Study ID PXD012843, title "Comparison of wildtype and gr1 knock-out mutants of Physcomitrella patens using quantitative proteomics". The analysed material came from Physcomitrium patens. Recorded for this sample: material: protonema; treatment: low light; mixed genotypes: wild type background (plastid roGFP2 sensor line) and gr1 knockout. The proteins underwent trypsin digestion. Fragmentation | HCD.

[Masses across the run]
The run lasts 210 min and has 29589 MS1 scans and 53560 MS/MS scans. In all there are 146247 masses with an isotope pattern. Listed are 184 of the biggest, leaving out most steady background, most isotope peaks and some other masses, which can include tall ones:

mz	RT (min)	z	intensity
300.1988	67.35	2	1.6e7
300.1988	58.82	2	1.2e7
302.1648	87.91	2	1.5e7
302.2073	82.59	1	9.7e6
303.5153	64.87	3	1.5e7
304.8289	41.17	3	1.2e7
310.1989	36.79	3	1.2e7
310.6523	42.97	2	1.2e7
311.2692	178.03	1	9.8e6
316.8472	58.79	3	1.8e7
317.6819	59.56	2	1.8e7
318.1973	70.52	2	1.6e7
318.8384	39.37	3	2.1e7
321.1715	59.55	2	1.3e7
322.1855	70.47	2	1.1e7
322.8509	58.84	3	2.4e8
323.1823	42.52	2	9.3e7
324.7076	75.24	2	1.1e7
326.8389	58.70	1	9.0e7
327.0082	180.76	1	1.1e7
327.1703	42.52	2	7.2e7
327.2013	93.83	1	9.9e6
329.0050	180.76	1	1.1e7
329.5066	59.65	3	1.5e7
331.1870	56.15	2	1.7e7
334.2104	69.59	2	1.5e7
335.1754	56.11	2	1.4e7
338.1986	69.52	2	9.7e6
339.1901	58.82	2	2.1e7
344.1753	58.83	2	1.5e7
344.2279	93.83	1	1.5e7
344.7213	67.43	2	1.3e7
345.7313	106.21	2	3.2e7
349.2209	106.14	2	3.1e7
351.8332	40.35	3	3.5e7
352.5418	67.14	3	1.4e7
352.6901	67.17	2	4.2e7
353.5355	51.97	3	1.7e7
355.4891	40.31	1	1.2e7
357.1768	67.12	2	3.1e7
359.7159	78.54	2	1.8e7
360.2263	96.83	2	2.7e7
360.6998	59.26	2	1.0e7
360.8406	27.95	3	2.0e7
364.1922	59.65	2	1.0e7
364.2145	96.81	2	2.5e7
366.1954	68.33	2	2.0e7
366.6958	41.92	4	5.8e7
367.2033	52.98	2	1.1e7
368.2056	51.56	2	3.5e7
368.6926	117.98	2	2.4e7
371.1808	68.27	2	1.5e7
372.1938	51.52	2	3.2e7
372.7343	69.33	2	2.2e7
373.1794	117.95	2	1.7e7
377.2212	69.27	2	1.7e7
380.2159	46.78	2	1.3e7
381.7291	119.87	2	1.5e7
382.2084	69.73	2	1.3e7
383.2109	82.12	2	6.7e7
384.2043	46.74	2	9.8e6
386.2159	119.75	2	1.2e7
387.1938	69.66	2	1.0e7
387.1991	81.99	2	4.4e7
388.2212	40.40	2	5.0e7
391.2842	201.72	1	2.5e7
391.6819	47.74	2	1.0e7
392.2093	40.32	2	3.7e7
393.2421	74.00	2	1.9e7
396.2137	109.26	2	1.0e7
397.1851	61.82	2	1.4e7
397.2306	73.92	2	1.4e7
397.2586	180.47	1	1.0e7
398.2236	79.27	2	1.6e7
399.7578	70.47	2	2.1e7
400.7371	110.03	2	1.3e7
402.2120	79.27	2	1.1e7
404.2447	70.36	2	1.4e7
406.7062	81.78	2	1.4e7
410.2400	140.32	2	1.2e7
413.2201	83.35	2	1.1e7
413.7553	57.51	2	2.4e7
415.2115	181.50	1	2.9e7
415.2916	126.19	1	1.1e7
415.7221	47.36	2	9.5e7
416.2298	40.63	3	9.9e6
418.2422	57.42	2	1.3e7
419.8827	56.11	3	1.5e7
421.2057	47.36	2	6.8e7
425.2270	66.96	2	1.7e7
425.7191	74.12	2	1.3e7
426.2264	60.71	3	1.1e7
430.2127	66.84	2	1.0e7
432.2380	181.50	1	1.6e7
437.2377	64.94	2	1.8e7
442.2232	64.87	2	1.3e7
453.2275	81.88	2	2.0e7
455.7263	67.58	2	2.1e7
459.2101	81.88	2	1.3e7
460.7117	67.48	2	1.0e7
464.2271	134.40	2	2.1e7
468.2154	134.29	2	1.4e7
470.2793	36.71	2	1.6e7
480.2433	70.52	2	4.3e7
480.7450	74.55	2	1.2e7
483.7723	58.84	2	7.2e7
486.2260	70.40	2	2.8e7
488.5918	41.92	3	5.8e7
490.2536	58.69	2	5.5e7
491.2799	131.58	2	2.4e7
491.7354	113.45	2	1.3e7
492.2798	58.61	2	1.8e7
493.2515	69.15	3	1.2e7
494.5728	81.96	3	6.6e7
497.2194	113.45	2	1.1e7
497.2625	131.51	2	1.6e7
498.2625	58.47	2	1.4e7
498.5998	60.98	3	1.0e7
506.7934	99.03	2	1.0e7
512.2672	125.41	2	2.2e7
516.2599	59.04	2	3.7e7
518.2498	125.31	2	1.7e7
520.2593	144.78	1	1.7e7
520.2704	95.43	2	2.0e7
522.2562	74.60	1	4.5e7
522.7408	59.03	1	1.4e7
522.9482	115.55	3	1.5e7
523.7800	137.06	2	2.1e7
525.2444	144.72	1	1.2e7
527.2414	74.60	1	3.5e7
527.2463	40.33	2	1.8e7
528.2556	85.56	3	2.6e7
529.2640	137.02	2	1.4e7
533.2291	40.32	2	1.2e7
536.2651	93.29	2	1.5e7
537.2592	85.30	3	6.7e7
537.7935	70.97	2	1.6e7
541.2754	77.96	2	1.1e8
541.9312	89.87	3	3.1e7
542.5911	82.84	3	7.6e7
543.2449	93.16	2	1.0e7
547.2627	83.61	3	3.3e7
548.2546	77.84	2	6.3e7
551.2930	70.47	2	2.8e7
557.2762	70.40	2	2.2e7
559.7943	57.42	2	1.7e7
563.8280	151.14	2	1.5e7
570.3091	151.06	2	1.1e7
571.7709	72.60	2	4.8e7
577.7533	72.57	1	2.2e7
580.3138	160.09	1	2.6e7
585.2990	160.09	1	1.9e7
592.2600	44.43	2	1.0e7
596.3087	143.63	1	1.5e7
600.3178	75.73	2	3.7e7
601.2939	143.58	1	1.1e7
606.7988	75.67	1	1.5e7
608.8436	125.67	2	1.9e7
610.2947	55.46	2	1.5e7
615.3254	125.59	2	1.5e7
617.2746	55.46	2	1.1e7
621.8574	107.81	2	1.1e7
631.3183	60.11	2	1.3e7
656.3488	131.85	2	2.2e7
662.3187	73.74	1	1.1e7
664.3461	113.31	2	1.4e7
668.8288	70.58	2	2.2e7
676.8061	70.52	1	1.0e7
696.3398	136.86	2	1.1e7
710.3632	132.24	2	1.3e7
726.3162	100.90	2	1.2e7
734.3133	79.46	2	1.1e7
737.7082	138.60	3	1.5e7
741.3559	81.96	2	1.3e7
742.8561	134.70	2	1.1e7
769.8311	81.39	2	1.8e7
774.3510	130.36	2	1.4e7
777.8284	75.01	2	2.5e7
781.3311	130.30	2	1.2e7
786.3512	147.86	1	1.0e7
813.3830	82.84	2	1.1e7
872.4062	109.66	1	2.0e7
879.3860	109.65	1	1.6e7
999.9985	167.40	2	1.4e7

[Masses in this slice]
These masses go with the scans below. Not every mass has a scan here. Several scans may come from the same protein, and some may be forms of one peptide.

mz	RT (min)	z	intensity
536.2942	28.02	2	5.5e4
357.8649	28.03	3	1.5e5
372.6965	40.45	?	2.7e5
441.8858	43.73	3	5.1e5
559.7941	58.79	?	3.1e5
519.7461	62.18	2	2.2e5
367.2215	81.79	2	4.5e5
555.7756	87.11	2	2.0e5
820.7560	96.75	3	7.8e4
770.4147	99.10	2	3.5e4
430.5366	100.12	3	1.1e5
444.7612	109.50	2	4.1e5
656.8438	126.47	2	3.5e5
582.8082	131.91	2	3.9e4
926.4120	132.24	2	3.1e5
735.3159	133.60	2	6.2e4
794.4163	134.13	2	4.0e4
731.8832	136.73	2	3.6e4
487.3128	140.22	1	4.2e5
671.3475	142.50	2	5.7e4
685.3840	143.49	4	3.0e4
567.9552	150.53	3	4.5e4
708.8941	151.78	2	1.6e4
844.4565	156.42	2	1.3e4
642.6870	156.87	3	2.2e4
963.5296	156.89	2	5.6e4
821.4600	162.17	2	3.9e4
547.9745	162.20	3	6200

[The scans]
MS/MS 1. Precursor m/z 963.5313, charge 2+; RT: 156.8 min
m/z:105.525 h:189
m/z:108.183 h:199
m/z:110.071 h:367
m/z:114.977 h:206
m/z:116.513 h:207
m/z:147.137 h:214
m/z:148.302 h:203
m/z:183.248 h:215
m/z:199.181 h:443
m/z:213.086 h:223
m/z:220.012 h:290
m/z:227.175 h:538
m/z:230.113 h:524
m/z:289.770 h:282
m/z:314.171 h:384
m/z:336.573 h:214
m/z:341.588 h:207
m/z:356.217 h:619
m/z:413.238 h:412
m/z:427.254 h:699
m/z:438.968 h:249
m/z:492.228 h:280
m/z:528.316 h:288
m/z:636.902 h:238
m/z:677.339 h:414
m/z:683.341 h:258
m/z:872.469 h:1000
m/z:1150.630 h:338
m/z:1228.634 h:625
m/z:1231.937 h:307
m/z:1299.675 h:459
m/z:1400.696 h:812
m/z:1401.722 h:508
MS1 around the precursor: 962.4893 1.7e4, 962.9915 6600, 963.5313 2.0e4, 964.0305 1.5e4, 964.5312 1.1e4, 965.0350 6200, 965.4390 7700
Shortlist:
1. ILEAVTAENLPVLATDEK (good)
Peak annotations: 492.228 (y4), 872.469 (y8), 1228.634 (y11), 1299.675 (y12), 227.175 (b2), 356.217 (b3), 427.254 (b4), 199.181 (a2), 314.171 (internal-LEA), 413.238 (internal-LEAV)

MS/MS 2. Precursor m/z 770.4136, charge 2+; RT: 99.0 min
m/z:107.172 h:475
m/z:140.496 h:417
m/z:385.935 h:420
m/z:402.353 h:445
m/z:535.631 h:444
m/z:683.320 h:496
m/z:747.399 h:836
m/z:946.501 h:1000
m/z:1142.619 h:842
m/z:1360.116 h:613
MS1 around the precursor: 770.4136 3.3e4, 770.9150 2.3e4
Shortlist:
1. AAGPTPVGAAPGSPYVK (tentative)
Peak annotations: 747.399 (y7), 946.501 (y10), 1142.619 (y12)

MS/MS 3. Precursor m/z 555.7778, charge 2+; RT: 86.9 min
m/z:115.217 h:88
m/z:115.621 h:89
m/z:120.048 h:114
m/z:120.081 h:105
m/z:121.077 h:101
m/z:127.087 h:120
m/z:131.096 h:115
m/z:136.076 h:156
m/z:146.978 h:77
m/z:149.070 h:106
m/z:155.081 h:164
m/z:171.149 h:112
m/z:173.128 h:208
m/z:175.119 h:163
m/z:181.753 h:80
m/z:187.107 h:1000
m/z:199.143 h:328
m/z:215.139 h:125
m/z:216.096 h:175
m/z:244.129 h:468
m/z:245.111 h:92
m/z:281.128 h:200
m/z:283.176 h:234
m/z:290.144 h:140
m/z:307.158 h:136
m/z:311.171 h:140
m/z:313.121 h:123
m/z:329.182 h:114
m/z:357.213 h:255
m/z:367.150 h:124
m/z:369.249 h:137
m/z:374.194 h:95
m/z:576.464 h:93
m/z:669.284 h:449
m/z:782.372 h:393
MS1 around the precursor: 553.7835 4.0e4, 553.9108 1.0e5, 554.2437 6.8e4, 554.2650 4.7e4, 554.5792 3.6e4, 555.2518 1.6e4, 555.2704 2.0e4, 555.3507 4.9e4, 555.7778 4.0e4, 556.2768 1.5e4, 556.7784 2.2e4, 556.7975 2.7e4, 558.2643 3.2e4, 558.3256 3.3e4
Shortlist:
1. GGTLISYEDR (firm)
Peak annotations: 175.119 (y1), 290.144 (y2), 669.284 (y5), 782.372 (y6), 216.096 (b3), 329.182 (b4), 311.171 (b4-H2O), 136.076 (Imm-Y)

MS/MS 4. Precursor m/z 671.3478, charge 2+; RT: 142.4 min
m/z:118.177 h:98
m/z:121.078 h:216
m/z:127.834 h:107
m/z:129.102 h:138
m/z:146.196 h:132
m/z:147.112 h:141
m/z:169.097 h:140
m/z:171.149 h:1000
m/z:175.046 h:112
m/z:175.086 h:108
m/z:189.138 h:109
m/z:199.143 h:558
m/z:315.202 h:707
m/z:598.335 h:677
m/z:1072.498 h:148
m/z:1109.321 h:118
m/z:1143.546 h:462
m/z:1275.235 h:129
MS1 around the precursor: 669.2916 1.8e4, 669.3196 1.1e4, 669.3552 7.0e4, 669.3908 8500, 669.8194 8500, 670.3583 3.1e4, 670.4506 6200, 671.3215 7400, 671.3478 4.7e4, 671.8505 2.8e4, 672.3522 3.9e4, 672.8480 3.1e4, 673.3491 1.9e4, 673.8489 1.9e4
Shortlist:
1. VVAEDMVPWPAK (good)
Peak annotations: 147.112 (y1), 315.202 (y3), 598.335 (y5), 1143.546 (y10), 199.143 (b2), 129.102 (y1-H2O), 171.149 (a2), 169.097 (internal-PA)

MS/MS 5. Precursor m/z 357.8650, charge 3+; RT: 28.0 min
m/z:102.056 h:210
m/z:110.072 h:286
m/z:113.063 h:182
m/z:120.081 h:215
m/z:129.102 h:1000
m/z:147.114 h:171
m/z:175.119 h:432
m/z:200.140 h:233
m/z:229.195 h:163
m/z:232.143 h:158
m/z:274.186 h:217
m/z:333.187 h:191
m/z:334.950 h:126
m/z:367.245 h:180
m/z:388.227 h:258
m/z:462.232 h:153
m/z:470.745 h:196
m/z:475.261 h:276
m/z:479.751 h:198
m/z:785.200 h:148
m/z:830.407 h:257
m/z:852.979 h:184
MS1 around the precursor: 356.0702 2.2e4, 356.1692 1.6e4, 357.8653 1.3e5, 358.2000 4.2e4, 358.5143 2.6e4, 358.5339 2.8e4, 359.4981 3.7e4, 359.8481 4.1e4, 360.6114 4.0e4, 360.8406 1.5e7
Shortlist:
1. IKPEESNVR (firm)
Peak annotations: 175.119 (y1), 274.186 (y2), 388.227 (y3), 475.261 (y4), 830.407 (y7), 479.751 (y8++), 470.745 (y8-H2O++), 102.056 (Imm-E)

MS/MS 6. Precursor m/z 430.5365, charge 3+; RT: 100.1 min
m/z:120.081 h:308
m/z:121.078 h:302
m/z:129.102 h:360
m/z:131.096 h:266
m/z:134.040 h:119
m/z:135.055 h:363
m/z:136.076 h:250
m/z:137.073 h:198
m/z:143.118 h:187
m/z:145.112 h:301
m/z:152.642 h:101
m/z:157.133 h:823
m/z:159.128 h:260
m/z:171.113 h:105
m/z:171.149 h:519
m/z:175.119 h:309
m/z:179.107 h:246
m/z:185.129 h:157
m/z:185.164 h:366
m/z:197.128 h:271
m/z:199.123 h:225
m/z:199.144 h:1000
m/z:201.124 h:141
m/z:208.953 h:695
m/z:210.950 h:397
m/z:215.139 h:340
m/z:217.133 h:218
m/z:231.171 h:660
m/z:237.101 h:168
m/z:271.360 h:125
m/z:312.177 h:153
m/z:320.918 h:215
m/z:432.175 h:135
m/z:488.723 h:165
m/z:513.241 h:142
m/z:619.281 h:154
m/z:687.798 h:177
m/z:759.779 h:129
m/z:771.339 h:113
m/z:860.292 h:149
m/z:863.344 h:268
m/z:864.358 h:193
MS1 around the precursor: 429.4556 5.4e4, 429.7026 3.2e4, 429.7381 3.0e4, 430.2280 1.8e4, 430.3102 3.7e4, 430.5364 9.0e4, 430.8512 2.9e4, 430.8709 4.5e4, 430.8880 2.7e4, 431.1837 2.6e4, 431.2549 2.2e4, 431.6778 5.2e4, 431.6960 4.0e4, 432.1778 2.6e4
Shortlist:
1. AIEIDEFC(cam)HR (firm)
Peak annotations: 175.119 (y1), 312.177 (y2), 619.281 (y4), 863.344 (y6), 432.175 (y6++), 488.723 (y7++), 185.129 (b2), 157.133 (a2), 120.081 (Imm-F)

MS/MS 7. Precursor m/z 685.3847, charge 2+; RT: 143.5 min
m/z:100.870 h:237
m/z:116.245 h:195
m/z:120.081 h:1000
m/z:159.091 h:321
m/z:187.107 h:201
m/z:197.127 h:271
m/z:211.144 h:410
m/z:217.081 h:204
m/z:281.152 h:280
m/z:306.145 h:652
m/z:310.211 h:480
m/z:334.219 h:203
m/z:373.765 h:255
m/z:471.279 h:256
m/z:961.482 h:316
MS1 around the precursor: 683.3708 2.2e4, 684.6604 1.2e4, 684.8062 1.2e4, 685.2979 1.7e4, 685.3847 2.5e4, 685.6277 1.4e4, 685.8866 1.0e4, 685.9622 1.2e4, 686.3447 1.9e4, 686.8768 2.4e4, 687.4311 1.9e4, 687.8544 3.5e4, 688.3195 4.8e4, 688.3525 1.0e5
Shortlist:
1. VPLVIQLTDDEK (fair)
Peak annotations: 961.482 (y8), 197.127 (b2), 310.211 (b3)

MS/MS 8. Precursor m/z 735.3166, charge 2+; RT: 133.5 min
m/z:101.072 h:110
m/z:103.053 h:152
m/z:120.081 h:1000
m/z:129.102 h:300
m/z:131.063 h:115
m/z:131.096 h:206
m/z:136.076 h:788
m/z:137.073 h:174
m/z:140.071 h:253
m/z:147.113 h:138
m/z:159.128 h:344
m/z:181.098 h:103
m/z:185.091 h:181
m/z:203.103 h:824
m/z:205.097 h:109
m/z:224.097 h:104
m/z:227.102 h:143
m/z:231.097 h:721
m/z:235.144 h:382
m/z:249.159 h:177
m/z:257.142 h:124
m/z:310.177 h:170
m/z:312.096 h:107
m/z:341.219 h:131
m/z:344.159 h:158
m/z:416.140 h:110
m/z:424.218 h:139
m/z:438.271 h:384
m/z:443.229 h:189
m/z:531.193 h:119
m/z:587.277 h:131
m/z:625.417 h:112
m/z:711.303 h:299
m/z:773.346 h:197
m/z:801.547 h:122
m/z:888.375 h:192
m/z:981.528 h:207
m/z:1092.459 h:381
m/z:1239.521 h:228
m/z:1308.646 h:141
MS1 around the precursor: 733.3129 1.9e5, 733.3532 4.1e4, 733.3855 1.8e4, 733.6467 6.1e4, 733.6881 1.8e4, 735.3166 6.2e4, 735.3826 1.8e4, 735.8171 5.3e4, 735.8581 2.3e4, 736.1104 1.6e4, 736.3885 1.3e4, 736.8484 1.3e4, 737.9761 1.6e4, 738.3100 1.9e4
Shortlist:
1. TEFGFDDAYNYK (firm)
Peak annotations: 147.113 (y1), 310.177 (y2), 424.218 (y3), 587.277 (y4), 773.346 (y6), 888.375 (y7), 1092.459 (y9), 1239.521 (y10), 231.097 (b2), 129.102 (y1-H2O), 203.103 (a2), 205.097 (internal-FG), 120.081 (Imm-F), 136.076 (Imm-Y)

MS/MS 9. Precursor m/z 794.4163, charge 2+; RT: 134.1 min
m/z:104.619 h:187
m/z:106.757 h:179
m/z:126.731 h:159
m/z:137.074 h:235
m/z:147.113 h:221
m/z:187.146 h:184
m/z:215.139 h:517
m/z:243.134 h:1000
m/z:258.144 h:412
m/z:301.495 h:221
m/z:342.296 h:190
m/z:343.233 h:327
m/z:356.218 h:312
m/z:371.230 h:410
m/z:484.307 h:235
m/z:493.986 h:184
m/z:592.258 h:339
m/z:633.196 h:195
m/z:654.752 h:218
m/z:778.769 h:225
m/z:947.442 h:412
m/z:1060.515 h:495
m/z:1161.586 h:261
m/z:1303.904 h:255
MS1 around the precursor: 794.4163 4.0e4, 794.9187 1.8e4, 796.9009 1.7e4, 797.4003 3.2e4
Shortlist:
1. LELATLNQISDNEK (firm)
Peak annotations: 147.113 (y1), 592.258 (y5), 947.442 (y8), 243.134 (b2), 356.218 (b3), 258.144 (y2-H2O), 215.139 (a2)

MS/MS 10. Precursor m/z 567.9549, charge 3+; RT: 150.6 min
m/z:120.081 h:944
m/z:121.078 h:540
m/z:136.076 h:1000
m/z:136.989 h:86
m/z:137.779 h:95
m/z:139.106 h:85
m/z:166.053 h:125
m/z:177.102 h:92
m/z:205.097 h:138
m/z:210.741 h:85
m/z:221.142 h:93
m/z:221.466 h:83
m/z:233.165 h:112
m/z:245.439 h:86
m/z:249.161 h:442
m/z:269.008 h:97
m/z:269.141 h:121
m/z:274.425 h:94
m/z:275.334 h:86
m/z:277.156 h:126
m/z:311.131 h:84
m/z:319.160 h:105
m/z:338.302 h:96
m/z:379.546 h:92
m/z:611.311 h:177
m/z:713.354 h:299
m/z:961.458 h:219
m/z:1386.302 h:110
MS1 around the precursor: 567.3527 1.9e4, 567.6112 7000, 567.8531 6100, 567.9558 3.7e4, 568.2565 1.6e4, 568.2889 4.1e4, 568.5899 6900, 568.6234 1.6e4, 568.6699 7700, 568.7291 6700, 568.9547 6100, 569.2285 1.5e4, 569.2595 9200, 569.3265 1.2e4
Shortlist:
1. YLGFFLDDDKELAR (tentative)
Peak annotations: 961.458 (y8), 611.311 (y10++), 713.354 (y12++), 277.156 (b2), 249.161 (a2), 177.102 (internal-GF-CO), 205.097 (internal-GF), 120.081 (Imm-F), 136.076 (Imm-Y)

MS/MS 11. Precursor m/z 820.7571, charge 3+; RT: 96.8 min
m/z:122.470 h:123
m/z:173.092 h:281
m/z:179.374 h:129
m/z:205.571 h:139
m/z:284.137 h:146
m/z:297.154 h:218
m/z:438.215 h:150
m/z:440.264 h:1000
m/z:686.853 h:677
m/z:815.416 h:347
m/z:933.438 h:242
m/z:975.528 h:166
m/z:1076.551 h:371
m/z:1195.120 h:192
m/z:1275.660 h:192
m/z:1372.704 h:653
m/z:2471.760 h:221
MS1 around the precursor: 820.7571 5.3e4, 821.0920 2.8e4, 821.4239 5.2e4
Shortlist:
1. TAATQTTGVASVPQAPVHTSDPAPR (good)
Peak annotations: 440.264 (y4), 1076.551 (y10), 1275.660 (y12), 1372.704 (y13), 686.853 (y13++), 815.416 (y16++), 173.092 (b2), 297.154 (internal-PQA)

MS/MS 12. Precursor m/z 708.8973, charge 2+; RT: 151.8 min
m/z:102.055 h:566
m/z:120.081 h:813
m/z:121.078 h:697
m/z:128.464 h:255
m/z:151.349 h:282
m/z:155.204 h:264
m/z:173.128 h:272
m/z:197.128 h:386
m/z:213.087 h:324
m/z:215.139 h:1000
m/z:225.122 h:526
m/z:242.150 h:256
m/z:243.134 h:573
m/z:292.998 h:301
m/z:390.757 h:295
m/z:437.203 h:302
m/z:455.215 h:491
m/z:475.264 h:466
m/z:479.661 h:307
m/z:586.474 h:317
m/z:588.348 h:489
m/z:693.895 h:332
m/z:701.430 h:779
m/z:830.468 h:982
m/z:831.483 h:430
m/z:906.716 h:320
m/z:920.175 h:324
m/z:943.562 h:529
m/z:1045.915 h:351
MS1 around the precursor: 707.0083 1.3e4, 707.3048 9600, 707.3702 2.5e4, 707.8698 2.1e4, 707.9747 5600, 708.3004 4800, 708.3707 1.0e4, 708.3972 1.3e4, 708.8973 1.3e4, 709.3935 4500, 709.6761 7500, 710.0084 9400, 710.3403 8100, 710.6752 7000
Shortlist:
1. ELETLELITQAR with an M+1 precursor (firm)
Peak annotations: 475.264 (y4), 588.348 (y5), 701.430 (y6), 830.468 (y7), 943.562 (y8), 243.134 (b2), 225.122 (b2-H2O), 455.215 (b4-H2O), 102.055 (a1), 215.139 (a2)

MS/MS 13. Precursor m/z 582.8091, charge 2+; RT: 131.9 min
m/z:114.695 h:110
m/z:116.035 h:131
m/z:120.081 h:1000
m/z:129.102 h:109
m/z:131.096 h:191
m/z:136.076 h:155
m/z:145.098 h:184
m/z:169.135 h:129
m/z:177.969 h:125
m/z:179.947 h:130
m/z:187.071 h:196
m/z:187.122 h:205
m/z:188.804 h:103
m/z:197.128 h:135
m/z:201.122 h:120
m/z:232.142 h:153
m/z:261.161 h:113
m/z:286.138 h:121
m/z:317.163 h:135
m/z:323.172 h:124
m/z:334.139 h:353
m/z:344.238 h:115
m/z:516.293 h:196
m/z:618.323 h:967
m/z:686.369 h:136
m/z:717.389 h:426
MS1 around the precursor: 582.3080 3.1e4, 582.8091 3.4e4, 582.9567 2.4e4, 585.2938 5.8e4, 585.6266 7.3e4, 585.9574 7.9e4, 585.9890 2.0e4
Shortlist:
1. EGFLVGSIEGR with an M+1 precursor (firm)
Peak annotations: 232.142 (y2), 618.323 (y6), 717.389 (y7), 187.071 (b2), 334.139 (b3), 201.122 (internal-SI), 261.161 (internal-FL), 120.081 (Imm-F)

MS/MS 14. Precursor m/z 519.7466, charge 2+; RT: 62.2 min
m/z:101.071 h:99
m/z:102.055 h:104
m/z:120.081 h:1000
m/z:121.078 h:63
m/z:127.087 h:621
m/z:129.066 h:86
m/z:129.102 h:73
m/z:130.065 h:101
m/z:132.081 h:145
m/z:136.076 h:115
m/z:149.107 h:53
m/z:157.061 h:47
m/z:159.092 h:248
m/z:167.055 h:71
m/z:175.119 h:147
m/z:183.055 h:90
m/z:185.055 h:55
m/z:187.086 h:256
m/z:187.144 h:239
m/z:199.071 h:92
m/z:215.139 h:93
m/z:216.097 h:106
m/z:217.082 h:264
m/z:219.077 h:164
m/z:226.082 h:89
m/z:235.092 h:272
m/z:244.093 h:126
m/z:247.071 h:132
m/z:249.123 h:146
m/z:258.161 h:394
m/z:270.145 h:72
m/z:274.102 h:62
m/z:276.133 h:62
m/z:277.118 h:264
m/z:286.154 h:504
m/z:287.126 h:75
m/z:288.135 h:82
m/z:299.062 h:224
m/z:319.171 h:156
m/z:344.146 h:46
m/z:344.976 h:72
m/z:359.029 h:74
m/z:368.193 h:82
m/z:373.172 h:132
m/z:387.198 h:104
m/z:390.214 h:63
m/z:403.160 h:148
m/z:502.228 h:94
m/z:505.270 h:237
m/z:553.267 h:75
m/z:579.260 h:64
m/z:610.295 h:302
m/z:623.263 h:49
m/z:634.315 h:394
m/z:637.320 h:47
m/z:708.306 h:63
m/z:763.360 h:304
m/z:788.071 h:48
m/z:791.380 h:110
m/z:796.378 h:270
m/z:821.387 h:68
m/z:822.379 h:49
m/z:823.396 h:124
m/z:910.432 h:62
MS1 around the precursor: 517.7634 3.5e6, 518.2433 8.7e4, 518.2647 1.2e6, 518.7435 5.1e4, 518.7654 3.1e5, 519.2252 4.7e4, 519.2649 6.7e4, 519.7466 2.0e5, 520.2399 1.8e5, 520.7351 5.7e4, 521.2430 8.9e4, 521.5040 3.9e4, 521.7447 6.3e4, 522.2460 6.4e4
Shortlist:
1. GAFEESVGSR (firm)
Peak annotations: 175.119 (y1), 319.171 (y3), 505.270 (y5), 634.315 (y6), 763.360 (y7), 910.432 (y8), 129.066 (b2), 276.133 (b3), 373.172 (y7-H2O++), 101.071 (a2), 102.055 (Imm-E), 120.081 (Imm-F)

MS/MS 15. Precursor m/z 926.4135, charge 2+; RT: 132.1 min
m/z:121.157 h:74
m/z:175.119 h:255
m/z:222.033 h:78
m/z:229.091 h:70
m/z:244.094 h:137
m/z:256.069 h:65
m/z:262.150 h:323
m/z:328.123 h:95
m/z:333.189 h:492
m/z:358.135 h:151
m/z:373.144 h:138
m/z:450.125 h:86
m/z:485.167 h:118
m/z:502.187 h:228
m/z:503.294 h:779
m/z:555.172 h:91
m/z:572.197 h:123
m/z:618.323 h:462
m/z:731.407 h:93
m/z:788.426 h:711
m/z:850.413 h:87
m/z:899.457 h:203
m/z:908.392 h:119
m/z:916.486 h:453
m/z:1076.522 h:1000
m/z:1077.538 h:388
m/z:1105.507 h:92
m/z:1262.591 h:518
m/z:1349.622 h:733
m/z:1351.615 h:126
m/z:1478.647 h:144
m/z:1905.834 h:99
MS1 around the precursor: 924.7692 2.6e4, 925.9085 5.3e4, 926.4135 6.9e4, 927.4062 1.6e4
Shortlist: unknown

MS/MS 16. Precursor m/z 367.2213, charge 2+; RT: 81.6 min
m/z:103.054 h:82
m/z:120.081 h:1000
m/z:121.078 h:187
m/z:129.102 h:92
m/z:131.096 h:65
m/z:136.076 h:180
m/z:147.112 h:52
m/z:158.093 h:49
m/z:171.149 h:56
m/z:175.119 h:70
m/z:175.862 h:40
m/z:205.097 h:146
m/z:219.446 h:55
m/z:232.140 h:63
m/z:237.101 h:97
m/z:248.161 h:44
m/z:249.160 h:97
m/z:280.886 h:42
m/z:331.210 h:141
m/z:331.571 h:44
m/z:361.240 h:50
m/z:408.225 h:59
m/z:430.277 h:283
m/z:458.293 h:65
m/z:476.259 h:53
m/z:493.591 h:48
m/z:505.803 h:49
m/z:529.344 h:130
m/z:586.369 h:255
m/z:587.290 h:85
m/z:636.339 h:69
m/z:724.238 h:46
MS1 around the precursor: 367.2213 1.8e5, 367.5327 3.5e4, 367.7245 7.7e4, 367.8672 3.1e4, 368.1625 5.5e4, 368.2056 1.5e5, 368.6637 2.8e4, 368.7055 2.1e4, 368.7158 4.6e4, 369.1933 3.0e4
Shortlist:
1. FGVVVGR (firm)
Peak annotations: 175.119 (y1), 232.140 (y2), 331.210 (y3), 430.277 (y4), 529.344 (y5), 586.369 (y6), 205.097 (b2), 158.093 (y1-NH3), 120.081 (Imm-F)

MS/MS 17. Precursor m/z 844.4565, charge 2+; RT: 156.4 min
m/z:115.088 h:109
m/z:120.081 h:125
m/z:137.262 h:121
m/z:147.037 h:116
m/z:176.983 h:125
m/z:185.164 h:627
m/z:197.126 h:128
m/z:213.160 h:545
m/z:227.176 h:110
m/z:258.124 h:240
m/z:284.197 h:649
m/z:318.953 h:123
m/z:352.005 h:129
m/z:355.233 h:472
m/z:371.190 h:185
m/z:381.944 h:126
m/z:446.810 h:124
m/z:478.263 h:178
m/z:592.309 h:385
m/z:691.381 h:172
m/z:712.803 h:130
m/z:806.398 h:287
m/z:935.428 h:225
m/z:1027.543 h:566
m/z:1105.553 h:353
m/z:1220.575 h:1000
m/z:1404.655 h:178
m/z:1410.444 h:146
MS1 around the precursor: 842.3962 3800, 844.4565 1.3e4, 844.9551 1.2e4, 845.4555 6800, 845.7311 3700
Shortlist:
1. LVAAIDGLEDVGGPSFK (good)
Peak annotations: 478.263 (y4), 592.309 (y6), 691.381 (y7), 806.398 (y8), 1105.553 (y11), 1220.575 (y12), 213.160 (b2), 284.197 (b3), 355.233 (b4), 185.164 (a2), 371.190 (internal-AAID), 120.081 (Imm-F)

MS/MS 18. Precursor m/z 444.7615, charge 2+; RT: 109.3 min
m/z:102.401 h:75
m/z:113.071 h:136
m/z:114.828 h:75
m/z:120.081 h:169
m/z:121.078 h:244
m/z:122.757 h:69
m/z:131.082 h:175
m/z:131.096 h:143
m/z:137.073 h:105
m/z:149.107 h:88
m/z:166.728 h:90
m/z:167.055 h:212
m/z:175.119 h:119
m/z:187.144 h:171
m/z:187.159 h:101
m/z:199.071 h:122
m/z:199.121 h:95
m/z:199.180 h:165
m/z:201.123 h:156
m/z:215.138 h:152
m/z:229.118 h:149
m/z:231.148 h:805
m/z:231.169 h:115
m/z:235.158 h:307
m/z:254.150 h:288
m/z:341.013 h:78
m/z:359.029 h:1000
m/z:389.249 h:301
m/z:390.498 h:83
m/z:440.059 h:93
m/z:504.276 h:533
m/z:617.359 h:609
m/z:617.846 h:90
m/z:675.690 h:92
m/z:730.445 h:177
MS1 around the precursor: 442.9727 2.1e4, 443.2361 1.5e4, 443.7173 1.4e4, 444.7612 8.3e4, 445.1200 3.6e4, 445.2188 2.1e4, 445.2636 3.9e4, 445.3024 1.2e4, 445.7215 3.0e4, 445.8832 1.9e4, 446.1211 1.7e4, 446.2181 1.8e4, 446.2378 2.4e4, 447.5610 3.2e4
Shortlist:
1. GTIIDLTR (firm)
Peak annotations: 175.119 (y1), 389.249 (y3), 504.276 (y4), 617.359 (y5), 730.445 (y6), 254.150 (b3-H2O), 131.082 (a2)

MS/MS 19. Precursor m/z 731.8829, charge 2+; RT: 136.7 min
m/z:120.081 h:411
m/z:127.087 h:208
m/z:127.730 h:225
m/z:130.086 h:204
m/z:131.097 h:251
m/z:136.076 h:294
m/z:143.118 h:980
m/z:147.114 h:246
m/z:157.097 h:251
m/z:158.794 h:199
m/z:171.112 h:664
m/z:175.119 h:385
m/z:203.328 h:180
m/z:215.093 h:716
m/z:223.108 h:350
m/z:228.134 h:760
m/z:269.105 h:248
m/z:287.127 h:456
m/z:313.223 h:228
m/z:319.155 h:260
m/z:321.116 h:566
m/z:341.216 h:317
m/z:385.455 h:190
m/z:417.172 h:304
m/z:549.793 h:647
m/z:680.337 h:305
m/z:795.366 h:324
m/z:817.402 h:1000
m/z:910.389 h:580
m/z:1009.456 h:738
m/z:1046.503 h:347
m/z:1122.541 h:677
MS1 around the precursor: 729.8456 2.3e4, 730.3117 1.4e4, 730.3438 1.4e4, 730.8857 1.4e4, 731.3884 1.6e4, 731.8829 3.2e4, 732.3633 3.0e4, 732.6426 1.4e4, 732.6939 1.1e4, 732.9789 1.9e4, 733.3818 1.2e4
Shortlist:
1. AVGILVDDAAEAYR (firm)
Peak annotations: 175.119 (y1), 680.337 (y6), 795.366 (y7), 910.389 (y8), 1009.456 (y9), 1122.541 (y10), 171.112 (b2), 228.134 (b3), 341.216 (b4), 143.118 (a2), 313.223 (a4), 157.097 (internal-VG), 136.076 (Imm-Y)

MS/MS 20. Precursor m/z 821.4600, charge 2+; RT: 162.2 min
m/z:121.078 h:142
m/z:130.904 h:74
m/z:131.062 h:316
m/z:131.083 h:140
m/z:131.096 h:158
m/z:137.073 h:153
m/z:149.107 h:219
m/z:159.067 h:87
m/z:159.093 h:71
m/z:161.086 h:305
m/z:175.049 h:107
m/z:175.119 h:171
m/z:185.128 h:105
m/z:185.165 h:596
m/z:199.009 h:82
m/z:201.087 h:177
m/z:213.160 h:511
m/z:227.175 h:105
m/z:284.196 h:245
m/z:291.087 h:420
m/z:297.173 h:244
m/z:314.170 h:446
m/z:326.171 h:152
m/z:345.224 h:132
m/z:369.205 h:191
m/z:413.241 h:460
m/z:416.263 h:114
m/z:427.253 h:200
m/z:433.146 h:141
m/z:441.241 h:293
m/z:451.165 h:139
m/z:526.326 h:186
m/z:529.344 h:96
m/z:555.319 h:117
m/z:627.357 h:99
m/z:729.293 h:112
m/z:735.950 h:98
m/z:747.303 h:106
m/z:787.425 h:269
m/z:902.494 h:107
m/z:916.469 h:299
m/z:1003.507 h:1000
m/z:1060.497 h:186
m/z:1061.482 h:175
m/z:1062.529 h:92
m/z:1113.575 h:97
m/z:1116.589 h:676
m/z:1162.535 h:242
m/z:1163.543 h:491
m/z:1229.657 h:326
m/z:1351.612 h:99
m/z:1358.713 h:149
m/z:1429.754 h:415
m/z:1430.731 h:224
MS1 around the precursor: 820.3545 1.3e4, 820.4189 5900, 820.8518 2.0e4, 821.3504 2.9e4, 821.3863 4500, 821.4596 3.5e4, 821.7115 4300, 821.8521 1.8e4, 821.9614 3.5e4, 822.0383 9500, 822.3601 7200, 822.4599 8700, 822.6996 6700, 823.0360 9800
Shortlist:
1. VIAELLSEEEIAGLR (firm)
Peak annotations: 175.119 (y1), 345.224 (y3), 416.263 (y4), 529.344 (y5), 787.425 (y7), 916.469 (y8), 1003.507 (y9), 1116.589 (y10), 1229.657 (y11), 1358.713 (y12), 1429.754 (y13), 213.160 (b2), 284.196 (b3), 413.241 (b4), 526.326 (b5), 1113.575 (b10), 185.165 (a2), 185.128 (internal-IA), 201.087 (internal-AE), 227.175 (internal-LL), 314.170 (internal-IAE), 427.253 (internal-IAEL)

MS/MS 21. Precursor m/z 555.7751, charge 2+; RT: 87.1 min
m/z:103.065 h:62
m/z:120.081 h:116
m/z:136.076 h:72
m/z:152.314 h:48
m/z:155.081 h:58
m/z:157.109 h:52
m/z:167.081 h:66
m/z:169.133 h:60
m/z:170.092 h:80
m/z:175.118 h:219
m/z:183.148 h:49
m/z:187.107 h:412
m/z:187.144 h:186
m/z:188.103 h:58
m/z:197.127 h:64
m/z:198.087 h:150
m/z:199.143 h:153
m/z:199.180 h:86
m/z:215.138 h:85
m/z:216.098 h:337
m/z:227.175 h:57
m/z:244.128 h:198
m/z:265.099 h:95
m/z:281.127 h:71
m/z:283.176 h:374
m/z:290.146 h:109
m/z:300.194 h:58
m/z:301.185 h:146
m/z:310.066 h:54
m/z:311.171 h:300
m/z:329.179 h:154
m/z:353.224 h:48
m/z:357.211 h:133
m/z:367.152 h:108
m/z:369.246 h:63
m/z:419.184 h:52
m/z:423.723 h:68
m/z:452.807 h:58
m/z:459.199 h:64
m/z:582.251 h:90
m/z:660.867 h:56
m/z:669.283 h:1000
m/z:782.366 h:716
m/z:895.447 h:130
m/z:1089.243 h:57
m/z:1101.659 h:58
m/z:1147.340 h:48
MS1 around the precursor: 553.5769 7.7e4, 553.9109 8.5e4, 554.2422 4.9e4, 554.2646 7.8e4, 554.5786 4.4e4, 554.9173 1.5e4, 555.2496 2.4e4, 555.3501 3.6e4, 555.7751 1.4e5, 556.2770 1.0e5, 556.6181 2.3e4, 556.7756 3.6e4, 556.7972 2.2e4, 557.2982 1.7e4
The same precursor as scan 3 and at about the same time. The peaks in common include scan 3's b3, b4, y1, y2, y5 and y6.
Shortlist:
1. GGTLISYEDR (firm)
Peak annotations: 175.118 (y1), 290.146 (y2), 419.184 (y3), 582.251 (y4), 669.283 (y5), 782.366 (y6), 895.447 (y7), 216.098 (b3), 329.179 (b4), 157.109 (y1-H2O), 198.087 (b3-H2O), 311.171 (b4-H2O), 188.103 (a3), 301.185 (a4), 187.144 (internal-TL-CO), 197.127 (internal-TL-H2O), 199.180 (internal-LI-CO), 215.138 (internal-TL), 227.175 (internal-LI), 136.076 (Imm-Y)

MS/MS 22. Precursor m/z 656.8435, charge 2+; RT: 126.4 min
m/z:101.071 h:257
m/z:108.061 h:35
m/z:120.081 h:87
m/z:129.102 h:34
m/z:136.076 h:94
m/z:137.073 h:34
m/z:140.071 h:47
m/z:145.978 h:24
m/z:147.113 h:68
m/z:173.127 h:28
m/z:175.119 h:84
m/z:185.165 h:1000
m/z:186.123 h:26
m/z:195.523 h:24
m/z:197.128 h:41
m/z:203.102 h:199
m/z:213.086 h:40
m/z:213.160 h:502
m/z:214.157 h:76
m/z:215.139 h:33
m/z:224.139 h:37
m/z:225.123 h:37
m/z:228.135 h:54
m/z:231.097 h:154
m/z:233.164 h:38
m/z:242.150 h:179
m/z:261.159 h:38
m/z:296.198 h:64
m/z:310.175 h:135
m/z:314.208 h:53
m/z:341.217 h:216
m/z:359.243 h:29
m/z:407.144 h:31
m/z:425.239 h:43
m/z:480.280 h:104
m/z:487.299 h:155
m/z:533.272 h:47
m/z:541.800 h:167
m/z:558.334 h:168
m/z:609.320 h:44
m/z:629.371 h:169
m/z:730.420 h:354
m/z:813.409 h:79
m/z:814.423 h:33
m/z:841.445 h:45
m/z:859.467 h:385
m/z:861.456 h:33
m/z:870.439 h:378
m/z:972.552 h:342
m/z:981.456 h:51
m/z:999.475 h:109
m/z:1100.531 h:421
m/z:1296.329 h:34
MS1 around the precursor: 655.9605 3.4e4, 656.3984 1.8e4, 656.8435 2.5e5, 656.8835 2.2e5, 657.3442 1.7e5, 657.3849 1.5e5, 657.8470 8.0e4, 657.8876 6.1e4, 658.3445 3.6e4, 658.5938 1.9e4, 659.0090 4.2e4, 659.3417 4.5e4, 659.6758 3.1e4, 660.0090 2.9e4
Shortlist:
1. LVTEGGFEGIYK (firm)
Peak annotations: 147.113 (y1), 310.175 (y2), 480.280 (y4), 609.320 (y5), 813.409 (y7), 870.439 (y8), 999.475 (y9), 1100.531 (y10), 213.160 (b2), 314.208 (b3), 129.102 (y1-H2O), 981.456 (y9-H2O), 296.198 (b3-H2O), 425.239 (b4-H2O), 185.165 (a2), 203.102 (internal-TE-CO), 213.086 (internal-TE-H2O), 231.097 (internal-TE), 120.081 (Imm-F), 136.076 (Imm-Y)
Further peaks fit a co-eluting peptide: VLQLETAAGAAIR (2+), giving 175.119 (y1), 341.217 (b3), 359.243 (y3), 487.299 (y5), 558.334 (y6), 629.371 (y7), 730.420 (y8), 859.467 (y9), 972.552 (y10)

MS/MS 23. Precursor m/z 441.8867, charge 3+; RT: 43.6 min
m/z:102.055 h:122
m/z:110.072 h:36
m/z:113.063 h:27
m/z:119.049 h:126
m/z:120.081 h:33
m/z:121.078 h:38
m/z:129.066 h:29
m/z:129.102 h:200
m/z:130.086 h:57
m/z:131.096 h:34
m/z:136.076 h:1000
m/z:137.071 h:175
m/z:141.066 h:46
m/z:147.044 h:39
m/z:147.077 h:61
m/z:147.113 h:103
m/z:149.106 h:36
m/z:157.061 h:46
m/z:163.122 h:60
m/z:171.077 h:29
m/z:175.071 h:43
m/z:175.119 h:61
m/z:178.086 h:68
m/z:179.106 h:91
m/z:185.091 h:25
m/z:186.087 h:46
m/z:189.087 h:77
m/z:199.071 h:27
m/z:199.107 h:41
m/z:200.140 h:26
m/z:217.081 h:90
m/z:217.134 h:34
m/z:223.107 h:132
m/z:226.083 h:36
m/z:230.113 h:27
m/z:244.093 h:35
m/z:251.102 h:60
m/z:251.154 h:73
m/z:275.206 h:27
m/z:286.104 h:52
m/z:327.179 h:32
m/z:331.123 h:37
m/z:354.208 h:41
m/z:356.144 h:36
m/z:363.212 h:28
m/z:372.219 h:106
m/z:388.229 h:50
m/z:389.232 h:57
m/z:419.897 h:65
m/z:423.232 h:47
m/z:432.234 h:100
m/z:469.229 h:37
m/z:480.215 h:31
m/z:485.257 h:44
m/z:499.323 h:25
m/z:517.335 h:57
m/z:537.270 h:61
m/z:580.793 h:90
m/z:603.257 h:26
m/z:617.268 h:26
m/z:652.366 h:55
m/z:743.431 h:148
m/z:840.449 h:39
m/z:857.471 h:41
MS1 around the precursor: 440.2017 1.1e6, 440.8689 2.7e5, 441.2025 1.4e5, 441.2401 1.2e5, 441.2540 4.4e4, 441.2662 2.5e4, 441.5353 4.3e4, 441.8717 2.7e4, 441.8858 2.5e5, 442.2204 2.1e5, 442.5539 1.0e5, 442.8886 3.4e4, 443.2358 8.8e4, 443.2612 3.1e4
Shortlist:
1. YSSENPEELKK (firm)
Peak annotations: 147.113 (y1), 275.206 (y2), 517.335 (y4), 743.431 (y6), 372.219 (y6++), 857.471 (y7), 537.270 (y9++), 580.793 (y10++), 251.102 (b2), 129.102 (y1-H2O), 130.086 (y1-NH3), 499.323 (y4-H2O), 363.212 (y6-H2O++), 840.449 (y7-NH3), 223.107 (a2), 147.077 (internal-SS-CO), 157.061 (internal-SS-H2O), 175.071 (internal-SS), 189.087 (internal-SE-CO), 199.071 (internal-SE-H2O), 217.081 (internal-SE), 226.083 (internal-EN-H2O), 244.093 (internal-EN), 331.123 (internal-SEN), 356.144 (internal-PEE), 469.229 (internal-PEEL), 102.055 (Imm-E), 136.076 (Imm-Y)

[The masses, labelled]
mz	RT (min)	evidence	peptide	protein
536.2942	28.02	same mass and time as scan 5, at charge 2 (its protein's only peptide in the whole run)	IKPEESNVR	MICOS complex subunit MIC60 (A0A2K1KWC4) (rests on one peptide)
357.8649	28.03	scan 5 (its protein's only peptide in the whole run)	IKPEESNVR	MICOS complex subunit MIC60 (A0A2K1KWC4) (rests on one peptide)
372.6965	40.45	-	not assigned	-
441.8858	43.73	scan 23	YSSENPEELKK	Chalcone isomerase domain-containing protein (A0A2K1JWA4)
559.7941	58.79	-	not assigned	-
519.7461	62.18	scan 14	GAFEESVGSR	Chalcone isomerase domain-containing protein (A0A2K1JWA4)
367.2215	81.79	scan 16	FGVVVGR	6,7-dimethyl-8-ribityllumazine synthase (A9S7P9)
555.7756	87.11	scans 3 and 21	GGTLISYEDR	UTP--glucose-1-phosphate uridylyltransferase (A9S087)
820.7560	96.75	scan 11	TAATQTTGVASVPQAPVHTSDPAPR	GRAM domain-containing protein (A0A2K1IMD1)
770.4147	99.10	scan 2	AAGPTPVGAAPGSPYVK (uncertain)	GRAM domain-containing protein (A0A2K1IMD1), if the peptide is right
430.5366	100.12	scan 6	AIEIDEFC(cam)HR	E1 ubiquitin-activating enzyme (A0A2K1KTW3)
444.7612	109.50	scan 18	GTIIDLTR	Chalcone isomerase domain-containing protein (A0A2K1JWA4)
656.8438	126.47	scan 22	LVTEGGFEGIYK	GRAM domain-containing protein (A0A2K1IMD1)
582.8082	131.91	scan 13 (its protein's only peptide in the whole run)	EGFLVGSIEGR with an M+1 precursor	Uncharacterized protein (A9RWT4) (rests on one peptide)
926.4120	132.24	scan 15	not assigned	-
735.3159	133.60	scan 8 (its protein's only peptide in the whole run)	TEFGFDDAYNYK	Enoyl reductase (ER) domain-containing protein (A0A2K1JJD2) (rests on one peptide)
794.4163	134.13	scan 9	LELATLNQISDNEK	UTP--glucose-1-phosphate uridylyltransferase (A9S087)
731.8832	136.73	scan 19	AVGILVDDAAEAYR	a variant or close relative of 4-hydroxyphenylpyruvate dioxygenase (A9RPY0)
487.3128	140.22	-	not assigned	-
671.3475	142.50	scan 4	VVAEDMVPWPAK	UTP--glucose-1-phosphate uridylyltransferase (A9S087)
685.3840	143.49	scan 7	VPLVIQLTDDEK (uncertain)	Tryptophan--tRNA ligase, cytoplasmic (A0A2K1L373), if the peptide is right
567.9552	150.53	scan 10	YLGFFLDDDKELAR (uncertain)	Tryptophan--tRNA ligase, cytoplasmic (A0A2K1L373), if the peptide is right
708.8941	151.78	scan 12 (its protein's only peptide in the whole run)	ELETLELITQAR with an M+1 precursor	MICOS complex subunit MIC60 (A0A2K1KWC4) (rests on one peptide)
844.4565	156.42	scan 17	LVAAIDGLEDVGGPSFK	TPM domain-containing protein (A0A2K1KAS2)
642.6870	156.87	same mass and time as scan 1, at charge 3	ILEAVTAENLPVLATDEK	TPM domain-containing protein (A0A2K1KAS2)
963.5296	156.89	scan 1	ILEAVTAENLPVLATDEK	TPM domain-containing protein (A0A2K1KAS2)
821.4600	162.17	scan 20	VIAELLSEEEIAGLR	CPK11
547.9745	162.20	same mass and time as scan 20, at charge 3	VIAELLSEEEIAGLR	CPK11

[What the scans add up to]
- Scans 1 and 17: 2 peptides of TPM domain-containing protein (LOC112284869, A0A2K1KAS2). These scans cover residues 205-222 and 234-250 of its 297 residues.
- Scans 3, 4, 9 and 21: 3 peptides of UTP--glucose-1-phosphate uridylyltransferase (LOC112288713, A9S087). These scans cover residues 22-35, 177-188 and 266-275 of its 474 residues.
- Scans 5 and 12: 2 peptides of MICOS complex subunit MIC60 (LOC112280180, A0A2K1KWC4). These scans cover residues 169-177 and 568-579 of its 797 residues.
- Scans 11 and 22: 2 peptides of GRAM domain-containing protein (LOC112274821, A0A2K1IMD1). These scans cover residues 72-96 and 238-249 of its 433 residues. Scan 2 may belong here too.
- Scans 14, 18 and 23: 3 peptides of Chalcone isomerase domain-containing protein (LOC112288727, A0A2K1JWA4). These scans cover residues 147-157, 190-199 and 228-235 of its 289 residues.